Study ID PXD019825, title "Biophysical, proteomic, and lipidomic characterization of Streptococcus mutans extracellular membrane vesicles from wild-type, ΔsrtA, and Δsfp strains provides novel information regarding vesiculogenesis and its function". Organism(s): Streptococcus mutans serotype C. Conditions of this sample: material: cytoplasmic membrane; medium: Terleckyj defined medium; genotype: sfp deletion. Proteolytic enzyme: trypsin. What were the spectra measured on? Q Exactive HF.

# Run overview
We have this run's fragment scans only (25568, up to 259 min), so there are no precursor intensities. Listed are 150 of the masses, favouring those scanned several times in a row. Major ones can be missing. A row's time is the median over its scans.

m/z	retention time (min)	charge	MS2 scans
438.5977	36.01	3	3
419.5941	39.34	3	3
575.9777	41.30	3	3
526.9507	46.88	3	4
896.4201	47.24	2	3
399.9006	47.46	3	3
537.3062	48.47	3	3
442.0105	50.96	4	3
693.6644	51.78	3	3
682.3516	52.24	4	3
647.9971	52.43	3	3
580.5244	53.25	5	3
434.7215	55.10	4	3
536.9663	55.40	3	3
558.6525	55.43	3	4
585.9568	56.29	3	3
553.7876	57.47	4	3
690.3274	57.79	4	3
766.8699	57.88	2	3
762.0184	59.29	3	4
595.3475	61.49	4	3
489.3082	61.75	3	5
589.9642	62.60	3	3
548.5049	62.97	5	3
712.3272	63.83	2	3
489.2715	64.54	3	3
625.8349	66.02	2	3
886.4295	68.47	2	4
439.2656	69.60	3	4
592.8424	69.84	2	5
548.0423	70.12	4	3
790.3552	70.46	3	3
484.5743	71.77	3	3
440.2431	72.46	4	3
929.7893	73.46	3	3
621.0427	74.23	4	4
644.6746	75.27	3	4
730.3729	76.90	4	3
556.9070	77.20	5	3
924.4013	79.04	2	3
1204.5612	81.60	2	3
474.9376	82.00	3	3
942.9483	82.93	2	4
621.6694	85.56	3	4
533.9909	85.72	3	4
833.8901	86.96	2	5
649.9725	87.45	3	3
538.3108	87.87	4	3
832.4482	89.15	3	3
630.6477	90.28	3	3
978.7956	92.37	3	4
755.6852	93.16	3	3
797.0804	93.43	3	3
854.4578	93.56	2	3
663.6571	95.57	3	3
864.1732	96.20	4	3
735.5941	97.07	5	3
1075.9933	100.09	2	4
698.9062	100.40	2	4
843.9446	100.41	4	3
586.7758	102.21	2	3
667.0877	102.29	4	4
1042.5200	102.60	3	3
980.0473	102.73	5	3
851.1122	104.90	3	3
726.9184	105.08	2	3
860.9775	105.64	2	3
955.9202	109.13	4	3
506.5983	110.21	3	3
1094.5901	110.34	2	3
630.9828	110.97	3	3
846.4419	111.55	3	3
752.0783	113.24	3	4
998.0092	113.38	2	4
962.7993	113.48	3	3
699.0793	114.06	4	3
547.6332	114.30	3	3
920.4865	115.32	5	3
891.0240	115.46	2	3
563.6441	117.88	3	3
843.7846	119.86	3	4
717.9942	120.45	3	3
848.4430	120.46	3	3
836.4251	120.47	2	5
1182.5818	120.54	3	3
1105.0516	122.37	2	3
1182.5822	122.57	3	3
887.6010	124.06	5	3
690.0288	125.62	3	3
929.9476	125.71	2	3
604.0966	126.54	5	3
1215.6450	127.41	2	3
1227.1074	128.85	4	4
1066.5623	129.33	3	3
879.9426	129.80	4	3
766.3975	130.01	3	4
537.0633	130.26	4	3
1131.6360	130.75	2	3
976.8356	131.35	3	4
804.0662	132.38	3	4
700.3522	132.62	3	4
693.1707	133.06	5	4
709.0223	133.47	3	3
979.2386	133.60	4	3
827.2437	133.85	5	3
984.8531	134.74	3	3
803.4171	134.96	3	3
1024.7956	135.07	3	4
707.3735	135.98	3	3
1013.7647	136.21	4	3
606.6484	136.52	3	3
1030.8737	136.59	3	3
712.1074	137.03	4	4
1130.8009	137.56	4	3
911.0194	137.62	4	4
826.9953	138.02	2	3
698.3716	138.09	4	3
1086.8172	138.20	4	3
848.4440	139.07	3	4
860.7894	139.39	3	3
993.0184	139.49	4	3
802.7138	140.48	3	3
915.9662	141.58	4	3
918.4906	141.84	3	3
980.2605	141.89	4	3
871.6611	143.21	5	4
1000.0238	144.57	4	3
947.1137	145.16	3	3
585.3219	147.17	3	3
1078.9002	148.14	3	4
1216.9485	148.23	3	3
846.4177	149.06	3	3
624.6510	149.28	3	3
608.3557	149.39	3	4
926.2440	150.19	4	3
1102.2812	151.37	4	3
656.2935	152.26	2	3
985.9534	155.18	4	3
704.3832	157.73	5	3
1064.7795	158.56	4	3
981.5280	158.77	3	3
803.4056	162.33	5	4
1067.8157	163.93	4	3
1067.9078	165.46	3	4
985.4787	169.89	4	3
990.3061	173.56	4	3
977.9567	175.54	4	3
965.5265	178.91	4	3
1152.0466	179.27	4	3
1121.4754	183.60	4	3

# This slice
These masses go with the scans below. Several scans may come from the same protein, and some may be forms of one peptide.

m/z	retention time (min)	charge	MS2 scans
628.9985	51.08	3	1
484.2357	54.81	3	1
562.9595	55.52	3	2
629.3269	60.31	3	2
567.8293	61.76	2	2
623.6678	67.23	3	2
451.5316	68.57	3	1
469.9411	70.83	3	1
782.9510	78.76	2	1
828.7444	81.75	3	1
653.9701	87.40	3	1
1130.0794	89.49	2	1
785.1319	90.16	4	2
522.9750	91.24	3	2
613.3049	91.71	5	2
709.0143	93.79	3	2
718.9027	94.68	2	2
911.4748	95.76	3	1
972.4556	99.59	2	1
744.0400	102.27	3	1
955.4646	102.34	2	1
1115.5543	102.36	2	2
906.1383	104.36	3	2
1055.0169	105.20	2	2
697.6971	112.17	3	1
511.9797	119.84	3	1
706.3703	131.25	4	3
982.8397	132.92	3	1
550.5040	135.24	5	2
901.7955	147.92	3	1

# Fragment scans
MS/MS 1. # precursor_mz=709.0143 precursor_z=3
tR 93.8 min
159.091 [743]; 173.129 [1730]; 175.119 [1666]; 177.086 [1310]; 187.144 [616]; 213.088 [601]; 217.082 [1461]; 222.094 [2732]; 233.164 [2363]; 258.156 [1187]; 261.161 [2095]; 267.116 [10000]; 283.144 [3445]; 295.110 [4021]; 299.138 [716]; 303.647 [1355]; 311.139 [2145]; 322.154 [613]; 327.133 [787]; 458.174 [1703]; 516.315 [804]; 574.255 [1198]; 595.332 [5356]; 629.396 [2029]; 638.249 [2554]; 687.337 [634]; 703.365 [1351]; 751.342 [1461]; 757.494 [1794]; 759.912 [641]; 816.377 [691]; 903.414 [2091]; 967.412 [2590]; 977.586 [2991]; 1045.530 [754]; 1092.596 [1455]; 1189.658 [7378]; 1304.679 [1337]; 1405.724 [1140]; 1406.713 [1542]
Marked peaks: 175.119 = y1, 322.154 = y2, 638.249 = y5, 751.342 = y6, 967.412 = y8, 261.161 = b2, 1045.530 = b10, 258.156 = y2-CH4SO, 574.255 = y5-CH4SO, 687.337 = y6-CH4SO, 903.414 = y8-CH4SO, 233.164 = a2
Top candidate: IFNNESGLLGISELSNDM[+15.9949]R (confidence 90%)

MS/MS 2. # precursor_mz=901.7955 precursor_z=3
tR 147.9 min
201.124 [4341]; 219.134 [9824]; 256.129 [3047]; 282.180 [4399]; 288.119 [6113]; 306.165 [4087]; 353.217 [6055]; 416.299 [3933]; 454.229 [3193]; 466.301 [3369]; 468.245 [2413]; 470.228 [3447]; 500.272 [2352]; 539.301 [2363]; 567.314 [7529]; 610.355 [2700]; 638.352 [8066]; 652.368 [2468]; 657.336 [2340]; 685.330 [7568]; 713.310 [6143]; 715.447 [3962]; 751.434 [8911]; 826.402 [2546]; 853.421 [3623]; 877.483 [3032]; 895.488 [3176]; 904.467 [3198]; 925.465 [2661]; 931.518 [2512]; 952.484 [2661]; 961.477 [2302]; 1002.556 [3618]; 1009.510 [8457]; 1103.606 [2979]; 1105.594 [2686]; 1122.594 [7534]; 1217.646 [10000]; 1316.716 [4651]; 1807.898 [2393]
Marked peaks: 219.134 = y2, 306.165 = y3, 454.229 = b5, 567.314 = b6, 638.352 = b7, 751.434 = b8, 895.488 = b10, 201.124 = y2-H2O, 877.483 = b10-H2O, 610.355 = a7, 282.180 = int(PAI), 288.119 = int(TEG), 353.217 = int(PAIA), 466.301 = int(PAIAI), 470.228 = int(PLGSD)
Top candidate: VGEPAIAIGSPLGSDYANSVTEGIVSSL (confidence 90%)

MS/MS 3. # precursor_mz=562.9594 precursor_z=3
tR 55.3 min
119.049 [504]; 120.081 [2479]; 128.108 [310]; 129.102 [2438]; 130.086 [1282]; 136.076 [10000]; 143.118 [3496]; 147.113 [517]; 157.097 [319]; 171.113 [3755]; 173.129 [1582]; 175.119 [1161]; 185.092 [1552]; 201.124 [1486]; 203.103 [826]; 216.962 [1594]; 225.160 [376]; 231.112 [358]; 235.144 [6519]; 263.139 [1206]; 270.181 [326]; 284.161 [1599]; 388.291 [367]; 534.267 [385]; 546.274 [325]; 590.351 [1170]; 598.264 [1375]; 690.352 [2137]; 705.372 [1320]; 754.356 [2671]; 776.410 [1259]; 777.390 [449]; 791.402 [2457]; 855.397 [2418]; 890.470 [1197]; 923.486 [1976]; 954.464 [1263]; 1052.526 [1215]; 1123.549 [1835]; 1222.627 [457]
Marked peaks: 147.113 = y1, 388.291 = y3, 590.351 = y5, 705.372 = y6, 776.410 = y7, 923.486 = y8, 1052.526 = y9, 1123.549 = y10, 1222.627 = y11, 263.139 = b2, 129.102 = y1-H2O, 130.086 = y1-NH3, 235.144 = a2, 143.118 = int(VA-CO), 171.113 = int(VA), 173.129 = int(VT-CO), 185.092 = int(TT-H2O), 201.124 = int(VT), 203.103 = int(TT), 120.081 = imm F, 136.076 = imm Y
Top candidate: YVTTVAEFAN[+0.9840]SDKIK (confidence 99%)

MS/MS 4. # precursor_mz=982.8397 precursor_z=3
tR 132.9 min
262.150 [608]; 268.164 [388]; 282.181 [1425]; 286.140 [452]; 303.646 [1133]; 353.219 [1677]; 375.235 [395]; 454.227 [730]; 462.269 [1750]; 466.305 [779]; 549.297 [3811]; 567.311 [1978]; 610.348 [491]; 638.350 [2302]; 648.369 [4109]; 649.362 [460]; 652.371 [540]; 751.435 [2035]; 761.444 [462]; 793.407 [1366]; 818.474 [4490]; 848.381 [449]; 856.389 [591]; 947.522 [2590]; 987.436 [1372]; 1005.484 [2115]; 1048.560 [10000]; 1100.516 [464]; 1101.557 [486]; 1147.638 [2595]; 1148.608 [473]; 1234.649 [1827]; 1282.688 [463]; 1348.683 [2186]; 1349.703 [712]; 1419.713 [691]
Relative to scan 2, the neutral mass is about 243.13 Da heavier. The peaks in common include that scan's b5, b6, b7 and b8. Moved by the same mass: that scan's y2 to 462.269 (y4 here), y3 to 549.297 (y5 here).
Marked peaks: 262.150 = y2, 375.235 = y3, 462.269 = y4, 549.297 = y5, 648.369 = y6, 761.444 = y7, 818.474 = y8, 947.522 = y9, 1048.560 = y10, 1147.638 = y11, 1234.649 = y12, 1348.683 = y13, 1282.688 = y26 2+, 286.140 = b3, 454.227 = b5, 567.311 = b6, 638.350 = b7, 751.435 = b8, 268.164 = int(PLG), 282.181 = int(PAI), 353.219 = int(PAIA), 466.305 = int(PAIAI)
Top candidate: VGEPAIAIGSPLGSDYANSVTEGIVSSLSR (confidence 99%)

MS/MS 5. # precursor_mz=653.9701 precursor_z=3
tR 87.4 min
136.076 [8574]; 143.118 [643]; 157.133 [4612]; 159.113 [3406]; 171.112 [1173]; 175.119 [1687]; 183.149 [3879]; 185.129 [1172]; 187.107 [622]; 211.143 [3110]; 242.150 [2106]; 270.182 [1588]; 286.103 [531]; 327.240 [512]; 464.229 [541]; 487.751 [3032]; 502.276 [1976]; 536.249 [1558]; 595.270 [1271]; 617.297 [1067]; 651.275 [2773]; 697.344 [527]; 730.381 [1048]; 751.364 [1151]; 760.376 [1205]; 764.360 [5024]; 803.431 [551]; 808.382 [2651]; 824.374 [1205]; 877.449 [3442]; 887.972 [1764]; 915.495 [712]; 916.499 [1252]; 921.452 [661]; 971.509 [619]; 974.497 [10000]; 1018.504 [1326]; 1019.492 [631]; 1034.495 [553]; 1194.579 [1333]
Marked peaks: 175.119 = y1, 464.229 = y4, 595.270 = y5, 751.364 = y7, 808.382 = y8, 187.107 = b2, 159.113 = a2
Top candidate: SVDTSM[+15.9949]GFTPLGGVMMGTR (confidence 90%)

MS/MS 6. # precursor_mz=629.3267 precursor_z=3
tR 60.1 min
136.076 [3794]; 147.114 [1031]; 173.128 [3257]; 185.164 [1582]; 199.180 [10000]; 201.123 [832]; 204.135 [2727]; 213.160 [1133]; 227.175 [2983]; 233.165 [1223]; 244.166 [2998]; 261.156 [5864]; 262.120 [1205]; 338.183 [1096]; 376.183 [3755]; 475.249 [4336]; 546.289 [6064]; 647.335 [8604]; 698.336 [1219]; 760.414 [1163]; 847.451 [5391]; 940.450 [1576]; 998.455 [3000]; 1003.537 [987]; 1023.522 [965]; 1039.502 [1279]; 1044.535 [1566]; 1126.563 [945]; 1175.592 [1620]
Marked peaks: 147.114 = y1, 204.135 = y2, 261.156 = y3, 376.183 = y4, 475.249 = y5, 546.289 = y6, 647.335 = y7, 760.414 = y8, 847.451 = y9, 1003.537 = y11, 1175.592 = y13, 227.175 = b2, 940.450 = b9, 1126.563 = b11, 199.180 = a2, 173.128 = int(TV-CO), 201.123 = int(TV), 338.183 = int(TVH)
Top candidate: LITVHM[+15.9949]GN[+0.9840]GVSLTAVDGGK (confidence 95%)

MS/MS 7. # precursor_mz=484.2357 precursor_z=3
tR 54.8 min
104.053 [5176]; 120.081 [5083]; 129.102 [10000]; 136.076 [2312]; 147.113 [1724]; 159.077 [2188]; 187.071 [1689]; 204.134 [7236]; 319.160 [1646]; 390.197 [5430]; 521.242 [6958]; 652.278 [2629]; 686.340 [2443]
Marked peaks: 147.113 = y1, 204.134 = y2, 319.160 = y3, 390.197 = y4, 521.242 = y5, 652.278 = y6, 187.071 = b2, 686.340 = b6, 129.102 = y1-H2O, 159.077 = a2, 104.053 = imm M
Top candidate: DAEKLEIMMAN[+0.9840]GK (confidence 99%)

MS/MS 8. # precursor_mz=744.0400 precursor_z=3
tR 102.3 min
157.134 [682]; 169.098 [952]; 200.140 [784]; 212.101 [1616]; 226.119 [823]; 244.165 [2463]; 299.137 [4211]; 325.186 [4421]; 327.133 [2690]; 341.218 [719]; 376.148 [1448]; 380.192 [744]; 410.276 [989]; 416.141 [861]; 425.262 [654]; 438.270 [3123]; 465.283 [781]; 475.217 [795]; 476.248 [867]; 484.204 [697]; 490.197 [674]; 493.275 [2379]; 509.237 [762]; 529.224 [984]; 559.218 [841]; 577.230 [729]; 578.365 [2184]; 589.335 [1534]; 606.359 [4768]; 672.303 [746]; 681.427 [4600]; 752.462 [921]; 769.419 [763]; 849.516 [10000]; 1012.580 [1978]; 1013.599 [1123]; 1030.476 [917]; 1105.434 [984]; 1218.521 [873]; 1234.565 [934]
Marked peaks: 244.165 = y2, 681.427 = y6, 341.218 = y6 2+, 752.462 = y7, 849.516 = y8, 425.262 = y8 2+, 1012.580 = y9, 327.133 = b2, 490.197 = b3, 577.230 = b4, 1105.434 = b9, 1218.521 = b10, 559.218 = b4-H2O, 672.303 = b5-H2O, 299.137 = a2, 169.098 = int(PA), 212.101 = int(PN), 325.186 = int(PNL), 380.192 = int(PAPN), 416.141 = int(DGEN), 438.270 = int(PNLL), 493.275 = int(PAPNL), 606.359 = int(PAPNLL)
Top candidate: YYYSIDGENIYPAPNLLPK (confidence 99%)

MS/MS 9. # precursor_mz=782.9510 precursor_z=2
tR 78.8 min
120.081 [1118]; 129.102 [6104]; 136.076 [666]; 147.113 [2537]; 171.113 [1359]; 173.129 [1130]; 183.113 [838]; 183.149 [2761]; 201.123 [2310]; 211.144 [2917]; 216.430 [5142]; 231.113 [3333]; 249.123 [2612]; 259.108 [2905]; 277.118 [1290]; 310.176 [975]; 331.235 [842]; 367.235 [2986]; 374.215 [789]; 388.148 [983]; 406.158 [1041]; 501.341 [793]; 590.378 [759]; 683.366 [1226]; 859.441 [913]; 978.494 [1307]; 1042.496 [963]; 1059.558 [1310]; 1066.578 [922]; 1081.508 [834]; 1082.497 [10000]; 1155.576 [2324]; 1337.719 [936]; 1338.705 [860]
Marked peaks: 147.113 = y1, 310.176 = y2, 1066.578 = y9, 1337.719 = y12, 129.102 = y1-H2O, 211.144 = b2-NH3, 683.366 = b7-H2O, 136.076 = imm Y
Top candidate: KVASISDLQSILYK (confidence 90%)

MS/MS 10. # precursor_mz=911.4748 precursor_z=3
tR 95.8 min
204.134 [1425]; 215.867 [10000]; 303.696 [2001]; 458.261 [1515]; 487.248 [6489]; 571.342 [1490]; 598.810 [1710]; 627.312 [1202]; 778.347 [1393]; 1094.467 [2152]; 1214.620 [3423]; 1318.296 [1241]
Marked peaks: 204.134 = y2, 487.248 = y5, 778.347 = y8, 1094.467 = y11, 458.261 = b4, 571.342 = b5, 1214.620 = b12, 598.810 = b12-H2O 2+
Top candidate: DTLKIPSDVTSGIVVLSTQSGM[+15.9949]PADGK (confidence 90%)

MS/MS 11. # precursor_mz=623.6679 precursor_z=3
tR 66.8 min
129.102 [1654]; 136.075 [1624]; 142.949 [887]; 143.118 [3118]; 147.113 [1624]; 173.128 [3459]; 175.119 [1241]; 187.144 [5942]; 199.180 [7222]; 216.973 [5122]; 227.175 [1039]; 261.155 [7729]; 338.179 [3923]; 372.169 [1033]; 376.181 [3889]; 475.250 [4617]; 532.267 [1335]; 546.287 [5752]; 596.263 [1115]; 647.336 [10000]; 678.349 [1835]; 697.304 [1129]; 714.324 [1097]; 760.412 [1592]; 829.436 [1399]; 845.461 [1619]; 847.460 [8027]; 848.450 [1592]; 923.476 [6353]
Against scan 6, this peptide measures about 16.98 Da lighter. Shared peaks include scan 6's b2, y1, y3, y4, y5, y6, y7 and y8. Shifted by that mass: scan 6's b9 to 923.476.
Marked peaks: 147.113 = y1, 261.155 = y3, 376.181 = y4, 475.250 = y5, 546.287 = y6, 647.336 = y7, 760.412 = y8, 227.175 = b2, 923.476 = b9, 129.102 = y1-H2O, 829.436 = y9-H2O, 848.450 = b8-H2O, 199.180 = a2, 338.179 = int(TVH)
Top candidate: LITVHMGNGVSLTAVDGGK (confidence 99%)

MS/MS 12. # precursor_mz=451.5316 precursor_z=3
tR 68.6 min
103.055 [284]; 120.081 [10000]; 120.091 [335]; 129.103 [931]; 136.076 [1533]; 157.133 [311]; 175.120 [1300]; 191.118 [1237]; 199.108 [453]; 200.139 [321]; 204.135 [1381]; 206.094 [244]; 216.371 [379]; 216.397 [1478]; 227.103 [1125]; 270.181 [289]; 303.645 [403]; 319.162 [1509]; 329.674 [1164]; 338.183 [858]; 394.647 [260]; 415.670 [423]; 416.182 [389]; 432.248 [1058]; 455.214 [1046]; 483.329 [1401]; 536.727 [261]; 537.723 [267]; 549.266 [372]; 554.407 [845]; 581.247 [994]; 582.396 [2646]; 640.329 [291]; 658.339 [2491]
Marked peaks: -
Top candidate: unassigned

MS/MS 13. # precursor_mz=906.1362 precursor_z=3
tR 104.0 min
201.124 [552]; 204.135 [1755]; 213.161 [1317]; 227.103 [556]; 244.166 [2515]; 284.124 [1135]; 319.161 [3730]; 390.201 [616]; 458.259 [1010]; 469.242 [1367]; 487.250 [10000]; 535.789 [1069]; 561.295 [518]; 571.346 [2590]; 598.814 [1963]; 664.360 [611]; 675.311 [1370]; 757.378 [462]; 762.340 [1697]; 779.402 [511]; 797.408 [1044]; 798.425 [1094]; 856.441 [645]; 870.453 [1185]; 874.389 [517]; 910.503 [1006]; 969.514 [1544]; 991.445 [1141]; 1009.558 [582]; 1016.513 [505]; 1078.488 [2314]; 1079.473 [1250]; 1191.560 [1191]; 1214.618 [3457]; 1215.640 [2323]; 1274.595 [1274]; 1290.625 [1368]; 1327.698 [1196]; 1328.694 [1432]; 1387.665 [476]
Against scan 10, the neutral mass is about 16.02 Da lighter. The peaks in common include that scan's b4, b5, b12, y2 and y5. Moved by the same mass: that scan's y8 to 762.340.
Marked peaks: 204.135 = y2, 319.161 = y3, 390.201 = y4, 487.250 = y5, 675.311 = y7, 762.340 = y8, 991.445 = y10, 1078.488 = y11, 1191.560 = y12, 1290.625 = y13, 458.259 = b4, 571.346 = b5, 870.453 = b8, 969.514 = b9, 535.789 = b10 2+, 1214.618 = b12, 1327.698 = b13, 664.360 = b13 2+, 469.242 = y5-H2O, 1016.513 = y21-NH3 2+, 598.814 = b12-H2O 2+, 201.124 = int(VT), 213.161 = int(IV), 284.124 = int(PAD), 1328.694 = b13 13C
Top candidate: DTLKIPSDVTSGIVVLSTQSGMPADGK (confidence 99%)

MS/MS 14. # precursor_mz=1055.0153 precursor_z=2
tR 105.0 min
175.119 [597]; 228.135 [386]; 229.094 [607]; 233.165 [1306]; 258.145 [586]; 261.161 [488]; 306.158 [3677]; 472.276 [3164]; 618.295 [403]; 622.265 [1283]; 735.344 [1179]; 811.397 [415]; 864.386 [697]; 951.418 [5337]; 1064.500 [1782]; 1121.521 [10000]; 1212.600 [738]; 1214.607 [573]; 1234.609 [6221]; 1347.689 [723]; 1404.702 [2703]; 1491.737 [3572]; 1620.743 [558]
Against scan 1, the neutral mass is about 16.01 Da lighter. The peaks in common include scan 1's b2 and y1. Shifted by that mass: that scan's y2 to 306.158, y6 to 735.344, y8 to 951.418.
Marked peaks: 175.119 = y1, 306.158 = y2, 622.265 = y5, 735.344 = y6, 864.386 = y7, 951.418 = y8, 1064.500 = y9, 1121.521 = y10, 1234.609 = y11, 1347.689 = y12, 1404.702 = y13, 1491.737 = y14, 261.161 = b2, 618.295 = b5, 233.165 = a2, 229.094 = int(NN), 258.145 = int(SGL)
Top candidate: IFNNESGLLGISELSNDMR (confidence 99%)

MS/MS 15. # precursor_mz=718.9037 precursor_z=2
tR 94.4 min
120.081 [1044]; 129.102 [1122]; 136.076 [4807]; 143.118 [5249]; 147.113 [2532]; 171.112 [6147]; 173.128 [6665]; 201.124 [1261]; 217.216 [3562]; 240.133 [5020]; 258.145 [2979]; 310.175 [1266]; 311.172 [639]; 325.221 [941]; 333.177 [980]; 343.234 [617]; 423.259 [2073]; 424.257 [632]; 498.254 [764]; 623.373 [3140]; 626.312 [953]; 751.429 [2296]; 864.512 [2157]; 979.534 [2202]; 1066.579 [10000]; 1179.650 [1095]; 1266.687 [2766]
Compared with scan 9, the neutral mass is about 128.09 Da lighter. Shared peaks include scan 9's y1, y2 and y9.
Marked peaks: 147.113 = y1, 310.175 = y2, 423.259 = y3, 623.373 = y5, 751.429 = y6, 864.512 = y7, 979.534 = y8, 1066.579 = y9, 1179.650 = y10, 1266.687 = y11, 171.112 = b2, 258.145 = b3, 129.102 = y1-H2O, 424.257 = y7-NH3 2+, 240.133 = b3-H2O, 143.118 = a2, 173.128 = int(SI-CO), 201.124 = int(SI), 136.076 = imm Y
Top candidate: VASISDLQSILYK (confidence 99%)

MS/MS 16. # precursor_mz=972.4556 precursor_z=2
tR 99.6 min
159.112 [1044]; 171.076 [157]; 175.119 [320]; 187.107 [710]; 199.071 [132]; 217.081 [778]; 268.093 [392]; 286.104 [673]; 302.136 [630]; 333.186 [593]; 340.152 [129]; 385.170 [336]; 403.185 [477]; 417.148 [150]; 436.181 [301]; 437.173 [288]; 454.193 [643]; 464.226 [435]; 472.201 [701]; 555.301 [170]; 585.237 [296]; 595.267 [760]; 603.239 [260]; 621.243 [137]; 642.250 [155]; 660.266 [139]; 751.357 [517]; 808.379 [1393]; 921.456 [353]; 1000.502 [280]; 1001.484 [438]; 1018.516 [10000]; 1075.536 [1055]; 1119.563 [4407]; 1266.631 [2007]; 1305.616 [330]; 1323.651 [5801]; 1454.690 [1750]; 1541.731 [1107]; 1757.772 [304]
Against scan 5, the neutral mass is about 15.99 Da lighter. Recurring here: that scan's b2, y1, y4, y5, y7 and y8.
Marked peaks: 175.119 = y1, 333.186 = y3, 464.226 = y4, 595.267 = y5, 751.357 = y7, 808.379 = y8, 921.456 = y9, 1018.516 = y10, 1119.563 = y11, 1266.631 = y12, 1323.651 = y13, 1454.690 = y14, 1541.731 = y15, 187.107 = b2, 302.136 = b3, 403.185 = b4, 1000.502 = y10-H2O, 1001.484 = y10-NH3, 385.170 = b4-H2O, 472.201 = b5-H2O, 603.239 = b6-H2O, 660.266 = b7-H2O, 159.112 = a2, 199.071 = int(DT-H2O), 217.081 = int(DT)
Top candidate: SVDTSMGFTPLGGVMMGTR (confidence 99%)

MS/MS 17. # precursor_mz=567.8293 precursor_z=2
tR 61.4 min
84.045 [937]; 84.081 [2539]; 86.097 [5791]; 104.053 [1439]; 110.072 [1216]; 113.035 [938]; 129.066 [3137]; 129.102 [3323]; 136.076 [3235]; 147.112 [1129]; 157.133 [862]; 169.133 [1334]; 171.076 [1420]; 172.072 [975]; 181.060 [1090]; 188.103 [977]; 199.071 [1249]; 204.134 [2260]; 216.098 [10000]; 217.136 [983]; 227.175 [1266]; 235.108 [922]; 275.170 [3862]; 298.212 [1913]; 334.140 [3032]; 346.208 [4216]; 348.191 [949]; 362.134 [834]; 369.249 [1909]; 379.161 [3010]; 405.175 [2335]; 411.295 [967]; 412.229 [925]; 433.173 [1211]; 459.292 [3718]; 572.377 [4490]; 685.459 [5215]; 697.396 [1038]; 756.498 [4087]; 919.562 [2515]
Marked peaks: 147.112 = y1, 204.134 = y2, 275.170 = y3, 346.208 = y4, 459.292 = y5, 572.377 = y6, 685.459 = y7, 756.498 = y8, 919.562 = y9, 216.098 = b2, 379.161 = b3, 129.102 = y1-H2O, 199.071 = b2-NH3, 362.134 = b3-NH3, 433.173 = b4-NH3, 188.103 = a2, 129.066 = int(AG), 227.175 = int(II), 235.108 = int(YA), 298.212 = int(AII), 348.191 = int(YAI), 369.249 = int(ILAA), 411.295 = int(AIIL), 84.081 = imm K-NH3, 86.097 = imm L/I, 136.076 = imm Y
Top candidate: TNYAIILAAGK (confidence 99%)

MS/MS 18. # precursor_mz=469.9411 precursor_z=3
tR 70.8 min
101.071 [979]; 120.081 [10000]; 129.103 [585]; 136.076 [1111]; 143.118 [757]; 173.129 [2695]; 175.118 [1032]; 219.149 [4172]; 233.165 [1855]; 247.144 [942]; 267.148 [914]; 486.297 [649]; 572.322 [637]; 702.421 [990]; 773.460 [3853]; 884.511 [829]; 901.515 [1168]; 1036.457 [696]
Marked peaks: 175.118 = y1, 702.421 = y6, 773.460 = y7, 901.515 = y8, 247.144 = b2, 219.149 = a2, 101.071 = imm Q, 120.081 = imm F
Top candidate: VFFLQALNATKR (confidence 90%)

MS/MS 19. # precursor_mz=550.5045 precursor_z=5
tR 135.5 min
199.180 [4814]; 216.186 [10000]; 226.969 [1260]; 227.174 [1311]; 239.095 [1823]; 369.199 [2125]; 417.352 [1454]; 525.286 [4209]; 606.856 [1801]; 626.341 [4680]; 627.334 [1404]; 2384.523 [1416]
Marked peaks: 369.199 = y3, 525.286 = y5, 626.341 = y6, 227.174 = b2, 199.180 = a2
Top candidate: ILLDDLIHLDIIKSYDEITGVGHR (confidence 60%)

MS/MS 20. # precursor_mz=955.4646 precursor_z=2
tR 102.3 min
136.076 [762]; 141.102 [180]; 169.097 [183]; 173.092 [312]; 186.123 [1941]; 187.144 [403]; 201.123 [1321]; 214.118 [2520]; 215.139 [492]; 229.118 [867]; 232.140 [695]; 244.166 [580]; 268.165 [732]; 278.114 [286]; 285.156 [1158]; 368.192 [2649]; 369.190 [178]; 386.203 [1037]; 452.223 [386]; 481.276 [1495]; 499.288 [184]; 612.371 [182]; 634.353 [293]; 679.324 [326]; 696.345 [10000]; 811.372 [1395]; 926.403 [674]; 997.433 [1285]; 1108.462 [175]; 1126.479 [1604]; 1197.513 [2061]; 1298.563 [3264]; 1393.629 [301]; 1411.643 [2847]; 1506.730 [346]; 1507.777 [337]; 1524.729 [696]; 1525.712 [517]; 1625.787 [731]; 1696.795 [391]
Marked peaks: 232.140 = y2, 452.223 = y4, 696.345 = y6, 811.372 = y7, 926.403 = y8, 997.433 = y9, 1126.479 = y10, 1197.513 = y11, 1298.563 = y12, 1411.643 = y13, 1524.729 = y14, 1625.787 = y15, 214.118 = b2, 285.156 = b3, 386.203 = b4, 499.288 = b5, 612.371 = b6, 679.324 = y6-NH3, 1108.462 = y10-H2O, 1393.629 = y13-H2O, 1506.730 = y14-H2O, 368.192 = b4-H2O, 481.276 = b5-H2O, 186.123 = a2, 173.092 = int(AT), 187.144 = int(TI-CO), 215.139 = int(TI), 278.114 = int(GYG), 136.076 = imm Y
Top candidate: NVATILTAEADDPFGYGR (confidence 99%)

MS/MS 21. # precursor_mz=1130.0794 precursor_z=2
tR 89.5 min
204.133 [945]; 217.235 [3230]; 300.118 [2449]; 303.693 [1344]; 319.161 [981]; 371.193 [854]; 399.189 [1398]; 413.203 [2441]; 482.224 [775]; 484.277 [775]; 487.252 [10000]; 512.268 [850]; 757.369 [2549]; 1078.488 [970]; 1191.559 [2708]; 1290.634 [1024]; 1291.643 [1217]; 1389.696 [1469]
Against scan 13, this peptide measures about 457.24 Da lighter. Shared peaks include scan 13's y2, y3, y5, y11, y12 and y13. Moved by the same mass: scan 13's b8 to 413.203 (b4 here), b9 to 512.268 (b5 here), b12 to 757.369 (b8 here).
Marked peaks: 204.133 = y2, 319.161 = y3, 487.252 = y5, 1078.488 = y11, 1191.559 = y12, 1290.634 = y13, 1389.696 = y14, 413.203 = b4, 512.268 = b5, 757.369 = b8, 484.277 = a5, 300.118 = int(PSD), 399.189 = int(PSDV), 1291.643 = y13 13C
Top candidate: IPSDVTSGIVVLSTQSGMPADGK (confidence 90%)

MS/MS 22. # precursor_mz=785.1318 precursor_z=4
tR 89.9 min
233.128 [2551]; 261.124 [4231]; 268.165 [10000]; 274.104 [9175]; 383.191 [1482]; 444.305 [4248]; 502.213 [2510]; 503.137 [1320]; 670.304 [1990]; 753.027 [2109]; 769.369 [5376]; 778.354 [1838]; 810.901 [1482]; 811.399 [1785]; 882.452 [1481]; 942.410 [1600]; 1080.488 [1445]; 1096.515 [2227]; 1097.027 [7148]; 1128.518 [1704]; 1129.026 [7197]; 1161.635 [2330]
Marked peaks: 444.305 = y3, 1161.635 = y9, 810.901 = y13 2+, 1128.518 = y18 2+, 274.104 = b3, 502.213 = b5, 670.304 = b7, 769.369 = b8, 882.452 = b9, 233.128 = int(PY-CO), 261.124 = int(PY), 268.165 = int(PAV), 383.191 = int(DPAV), 811.399 = y13 2+ 13C
Top candidate: TGDLDPAVIPYLM[+15.9949]DNTEDFKTPEDIRR (confidence 90%)

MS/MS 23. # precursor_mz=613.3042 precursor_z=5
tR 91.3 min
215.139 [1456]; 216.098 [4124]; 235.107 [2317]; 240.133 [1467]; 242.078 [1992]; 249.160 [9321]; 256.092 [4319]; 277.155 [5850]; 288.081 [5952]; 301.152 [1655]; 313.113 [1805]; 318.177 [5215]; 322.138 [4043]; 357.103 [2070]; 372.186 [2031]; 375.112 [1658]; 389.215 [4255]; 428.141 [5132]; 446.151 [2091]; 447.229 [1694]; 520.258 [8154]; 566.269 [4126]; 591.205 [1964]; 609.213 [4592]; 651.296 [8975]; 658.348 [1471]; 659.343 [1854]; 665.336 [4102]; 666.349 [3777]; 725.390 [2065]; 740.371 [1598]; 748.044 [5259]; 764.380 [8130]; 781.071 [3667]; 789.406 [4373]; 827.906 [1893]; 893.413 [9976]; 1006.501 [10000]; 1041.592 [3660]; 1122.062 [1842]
Marked peaks: 318.177 = y3, 389.215 = y4, 520.258 = y5, 651.296 = y6, 764.380 = y7, 893.413 = y8, 1006.501 = y9, 789.406 = y14 2+, 748.044 = y20 3+, 781.071 = y21 3+, 288.081 = b3, 375.112 = b4, 446.151 = b5, 609.213 = b6, 301.152 = y3-NH3, 372.186 = y4-NH3, 357.103 = b4-H2O, 428.141 = b5-H2O, 591.205 = b6-H2O, 216.098 = int(TN), 235.107 = int(AY), 249.160 = int(YL-CO), 277.155 = int(YL), 322.138 = int(SAY)
Top candidate: DGDSAYLVTNNHVVKDAEKLEIMMANGK (confidence 99%)

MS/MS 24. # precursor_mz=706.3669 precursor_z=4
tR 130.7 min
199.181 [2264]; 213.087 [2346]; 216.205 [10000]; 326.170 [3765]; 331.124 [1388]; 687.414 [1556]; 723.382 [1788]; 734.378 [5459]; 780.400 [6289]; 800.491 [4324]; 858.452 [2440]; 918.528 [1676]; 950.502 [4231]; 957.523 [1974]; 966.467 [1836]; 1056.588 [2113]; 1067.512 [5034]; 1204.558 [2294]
Marked peaks: 734.378 = y6, 966.467 = y8, 1067.512 = y9, 1204.558 = y10, 199.181 = a2, 326.170 = int(LPD)
Top candidate: ILPDITSVVVFDTAFHTTMPEVAYR (confidence 60%)
Further peaks fit a co-eluting peptide: IKSDSDVLVVIGIGGSYLGAR, 3+, precursor 707.07. Ions: 723.382 = y7, 780.400 = y8, 858.452 = b8, 950.502 = y10, 957.523 = b9, 1056.588 = b10

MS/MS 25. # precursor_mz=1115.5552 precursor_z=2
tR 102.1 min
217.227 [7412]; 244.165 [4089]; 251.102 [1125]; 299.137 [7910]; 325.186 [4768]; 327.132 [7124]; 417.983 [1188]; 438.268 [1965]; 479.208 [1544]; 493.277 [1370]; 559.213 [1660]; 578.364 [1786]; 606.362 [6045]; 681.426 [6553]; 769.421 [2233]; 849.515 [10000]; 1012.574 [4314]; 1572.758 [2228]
The same neutral mass as scan 8, at another charge and at about the same time. Shared peaks include that scan's b2, y2, y6, y8 and y9.
Marked peaks: 244.165 = y2, 681.426 = y6, 849.515 = y8, 1012.574 = y9, 327.132 = b2, 559.213 = b4-H2O, 299.137 = a2, 251.102 = int(YS), 325.186 = int(PNL), 438.268 = int(PNLL), 479.208 = int(YSID), 493.277 = int(PAPNL), 606.362 = int(PAPNLL)
Top candidate: YYYSIDGENIYPAPNLLPK (confidence 90%)

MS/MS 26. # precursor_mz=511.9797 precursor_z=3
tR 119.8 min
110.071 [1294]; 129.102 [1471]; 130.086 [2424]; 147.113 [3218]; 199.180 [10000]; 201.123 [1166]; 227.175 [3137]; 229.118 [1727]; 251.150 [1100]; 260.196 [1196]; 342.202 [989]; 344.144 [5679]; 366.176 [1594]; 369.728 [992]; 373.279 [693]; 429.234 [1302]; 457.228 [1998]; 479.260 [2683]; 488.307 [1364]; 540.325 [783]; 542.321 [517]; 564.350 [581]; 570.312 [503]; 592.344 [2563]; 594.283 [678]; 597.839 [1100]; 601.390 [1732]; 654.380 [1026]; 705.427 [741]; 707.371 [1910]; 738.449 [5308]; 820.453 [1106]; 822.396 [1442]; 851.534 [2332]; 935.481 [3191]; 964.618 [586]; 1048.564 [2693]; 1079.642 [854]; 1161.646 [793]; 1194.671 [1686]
Marked peaks: 147.113 = y1, 260.196 = y2, 373.279 = y3, 488.307 = y4, 601.390 = y5, 738.449 = y6, 369.728 = y6 2+, 851.534 = y7, 964.618 = y8, 1079.642 = y9, 540.325 = y9 2+, 1194.671 = y10, 597.839 = y10 2+, 654.380 = y11 2+, 227.175 = b2, 570.312 = b5, 1161.646 = b10, 129.102 = y1-H2O, 130.086 = y1-NH3, 199.180 = a2, 542.321 = a5, 201.123 = int(LD-CO), 229.118 = int(LD), 251.150 = int(IH), 342.202 = int(LLD), 344.144 = int(LDD), 366.176 = int(HLD), 457.228 = int(LLDD), 479.260 = int(DLIH), 110.071 = imm H
Top candidate: ILLDDLIHLDIIK (confidence 99%)

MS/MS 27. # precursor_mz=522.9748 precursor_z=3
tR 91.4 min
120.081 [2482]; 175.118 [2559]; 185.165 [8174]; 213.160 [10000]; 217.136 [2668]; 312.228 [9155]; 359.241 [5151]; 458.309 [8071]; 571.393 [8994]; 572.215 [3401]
Marked peaks: 175.118 = y1, 359.241 = y3, 458.309 = y4, 571.393 = y5, 213.160 = b2, 312.228 = b3, 185.165 = a2
Top candidate: VLVIPTDEELVIAR (confidence 90%)

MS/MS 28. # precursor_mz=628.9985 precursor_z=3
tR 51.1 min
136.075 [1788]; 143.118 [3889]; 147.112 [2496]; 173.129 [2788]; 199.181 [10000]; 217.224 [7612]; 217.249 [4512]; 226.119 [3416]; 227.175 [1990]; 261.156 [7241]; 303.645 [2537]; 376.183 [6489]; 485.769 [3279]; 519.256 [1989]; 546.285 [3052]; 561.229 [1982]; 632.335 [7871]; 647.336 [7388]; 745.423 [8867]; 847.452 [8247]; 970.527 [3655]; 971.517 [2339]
Relative to scan 6, this peptide measures about 0.98 Da lighter. Recurring here: scan 6's b2, y1, y3, y4, y6, y7 and y9.
Marked peaks: 147.112 = y1, 261.156 = y3, 376.183 = y4, 546.285 = y6, 647.336 = y7, 847.452 = y9, 227.175 = b2, 199.181 = a2
Top candidate: LITVHM[+15.9949]GNGVSLTAVDGGK (confidence 90%)

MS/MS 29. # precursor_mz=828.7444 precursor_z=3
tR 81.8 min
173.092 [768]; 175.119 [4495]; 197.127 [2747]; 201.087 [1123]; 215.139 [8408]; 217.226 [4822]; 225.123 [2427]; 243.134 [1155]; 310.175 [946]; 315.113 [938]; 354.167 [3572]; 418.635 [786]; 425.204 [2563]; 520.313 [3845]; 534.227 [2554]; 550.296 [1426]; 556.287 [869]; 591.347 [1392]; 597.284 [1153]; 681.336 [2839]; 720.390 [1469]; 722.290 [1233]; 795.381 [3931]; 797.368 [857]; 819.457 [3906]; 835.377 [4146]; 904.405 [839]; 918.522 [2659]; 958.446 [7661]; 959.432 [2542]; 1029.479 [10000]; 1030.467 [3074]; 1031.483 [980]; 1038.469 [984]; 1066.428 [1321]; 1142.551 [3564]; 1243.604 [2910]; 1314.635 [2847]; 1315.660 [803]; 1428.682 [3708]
Marked peaks: 175.119 = y1, 550.296 = y4, 681.336 = y5, 795.381 = y6, 958.446 = y7, 1029.479 = y8, 1142.551 = y9, 1243.604 = y10, 1314.635 = y11, 1428.682 = y12, 243.134 = b2, 225.123 = b2-H2O, 354.167 = b3-H2O, 425.204 = b4-H2O, 597.284 = b6-H2O, 215.139 = a2, 173.092 = int(AT), 201.087 = int(EA)
Top candidate: EIEAATAAGNKNATLAYNMFIDR (confidence 99%)

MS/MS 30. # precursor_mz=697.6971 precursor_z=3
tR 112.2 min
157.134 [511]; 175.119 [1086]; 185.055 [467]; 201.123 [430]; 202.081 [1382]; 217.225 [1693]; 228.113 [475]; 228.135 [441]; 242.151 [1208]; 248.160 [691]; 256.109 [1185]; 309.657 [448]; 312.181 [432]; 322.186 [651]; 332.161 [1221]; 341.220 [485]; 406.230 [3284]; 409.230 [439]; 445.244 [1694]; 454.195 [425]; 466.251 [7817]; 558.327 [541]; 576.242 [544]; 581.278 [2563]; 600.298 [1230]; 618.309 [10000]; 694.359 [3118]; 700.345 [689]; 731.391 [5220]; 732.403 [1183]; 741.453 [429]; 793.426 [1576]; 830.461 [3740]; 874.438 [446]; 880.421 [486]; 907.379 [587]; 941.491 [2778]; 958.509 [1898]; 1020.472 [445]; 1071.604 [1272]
Marked peaks: -
Top candidate: no reliable match
Several fragments fit a peptide of similar m/z: ALHDNFSIKEGLM[+15.9949]TTIHAYTGDQMVLDGPHR, 5+, precursor 697.54. Ions: 175.119 = y1, 322.186 = b3, 409.230 = y3, 466.251 = y4, 581.278 = y5, 694.359 = y6

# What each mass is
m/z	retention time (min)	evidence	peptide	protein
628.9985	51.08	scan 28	LITVHM[+15.9949]GNGVSLTAVDGGK	ackA
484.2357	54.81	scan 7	DAEKLEIMMAN[+0.9840]GK	htrA
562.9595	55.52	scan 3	YVTTVAEFAN[+0.9840]SDKIK	htrA
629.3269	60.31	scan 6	LITVHM[+15.9949]GN[+0.9840]GVSLTAVDGGK	ackA
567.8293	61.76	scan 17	TNYAIILAAGK	glmU
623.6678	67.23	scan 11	LITVHMGNGVSLTAVDGGK	ackA
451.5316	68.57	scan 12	unknown	-
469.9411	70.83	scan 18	VFFLQALNATKR	dnaN
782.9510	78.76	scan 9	KVASISDLQSILYK	htrA
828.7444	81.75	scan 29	EIEAATAAGNKNATLAYNMFIDR	ackA
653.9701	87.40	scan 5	SVDTSM[+15.9949]GFTPLGGVMMGTR	ackA
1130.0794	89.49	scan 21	IPSDVTSGIVVLSTQSGMPADGK	htrA
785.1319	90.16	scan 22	TGDLDPAVIPYLM[+15.9949]DNTEDFKTPEDIRR	ackA
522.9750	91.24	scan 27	VLVIPTDEELVIAR	ackA
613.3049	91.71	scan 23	DGDSAYLVTNNHVVKDAEKLEIMMANGK	htrA
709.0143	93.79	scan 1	IFNNESGLLGISELSNDM[+15.9949]R	ackA
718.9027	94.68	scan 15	VASISDLQSILYK	htrA
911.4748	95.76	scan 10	DTLKIPSDVTSGIVVLSTQSGM[+15.9949]PADGK	htrA
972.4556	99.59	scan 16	SVDTSMGFTPLGGVMMGTR	ackA
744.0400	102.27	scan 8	YYYSIDGENIYPAPNLLPK	Septum formation initiator family protein (A0AAX1K1V6)
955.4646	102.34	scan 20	NVATILTAEADDPFGYGR	glmU
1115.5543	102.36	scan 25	YYYSIDGENIYPAPNLLPK	Septum formation initiator family protein (A0AAX1K1V6)
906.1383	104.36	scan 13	DTLKIPSDVTSGIVVLSTQSGMPADGK	htrA
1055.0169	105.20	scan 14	IFNNESGLLGISELSNDMR	ackA
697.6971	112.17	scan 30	unknown	-
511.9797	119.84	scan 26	ILLDDLIHLDIIK	ackA
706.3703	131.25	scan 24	ILPDITSVVVFDTAFHTTMPEVAYR (uncertain)	ackA, if the peptide is right
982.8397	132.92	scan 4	VGEPAIAIGSPLGSDYANSVTEGIVSSLSR	htrA
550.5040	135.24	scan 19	ILLDDLIHLDIIKSYDEITGVGHR (uncertain)	ackA, if the peptide is right
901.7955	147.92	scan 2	VGEPAIAIGSPLGSDYANSVTEGIVSSL	htrA

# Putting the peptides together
- Scans 1, 5, 6, 11, 14, 16, 22, 26, 27, 28 and 29: 7 peptides of Acetate kinase (ackA, Q8DS57). These scans cover residues 66-78, 203-309 and 378-391 of its 399 residues. Scans 19 and 24 may belong here too.
- Scans 2, 3, 4, 7, 9, 10, 13, 15, 21 and 23: 9 peptides of Serine protease HtrA (htrA, Q8DRQ6). These scans cover residues 116-143, 167-211, 316-342 and 356-369 of its 402 residues.
- Scans 17 and 20: 2 peptides of Bifunctional protein GlmU (glmU, Q8DSX2). These scans cover residues 2-12 and 123-140 of its 459 residues.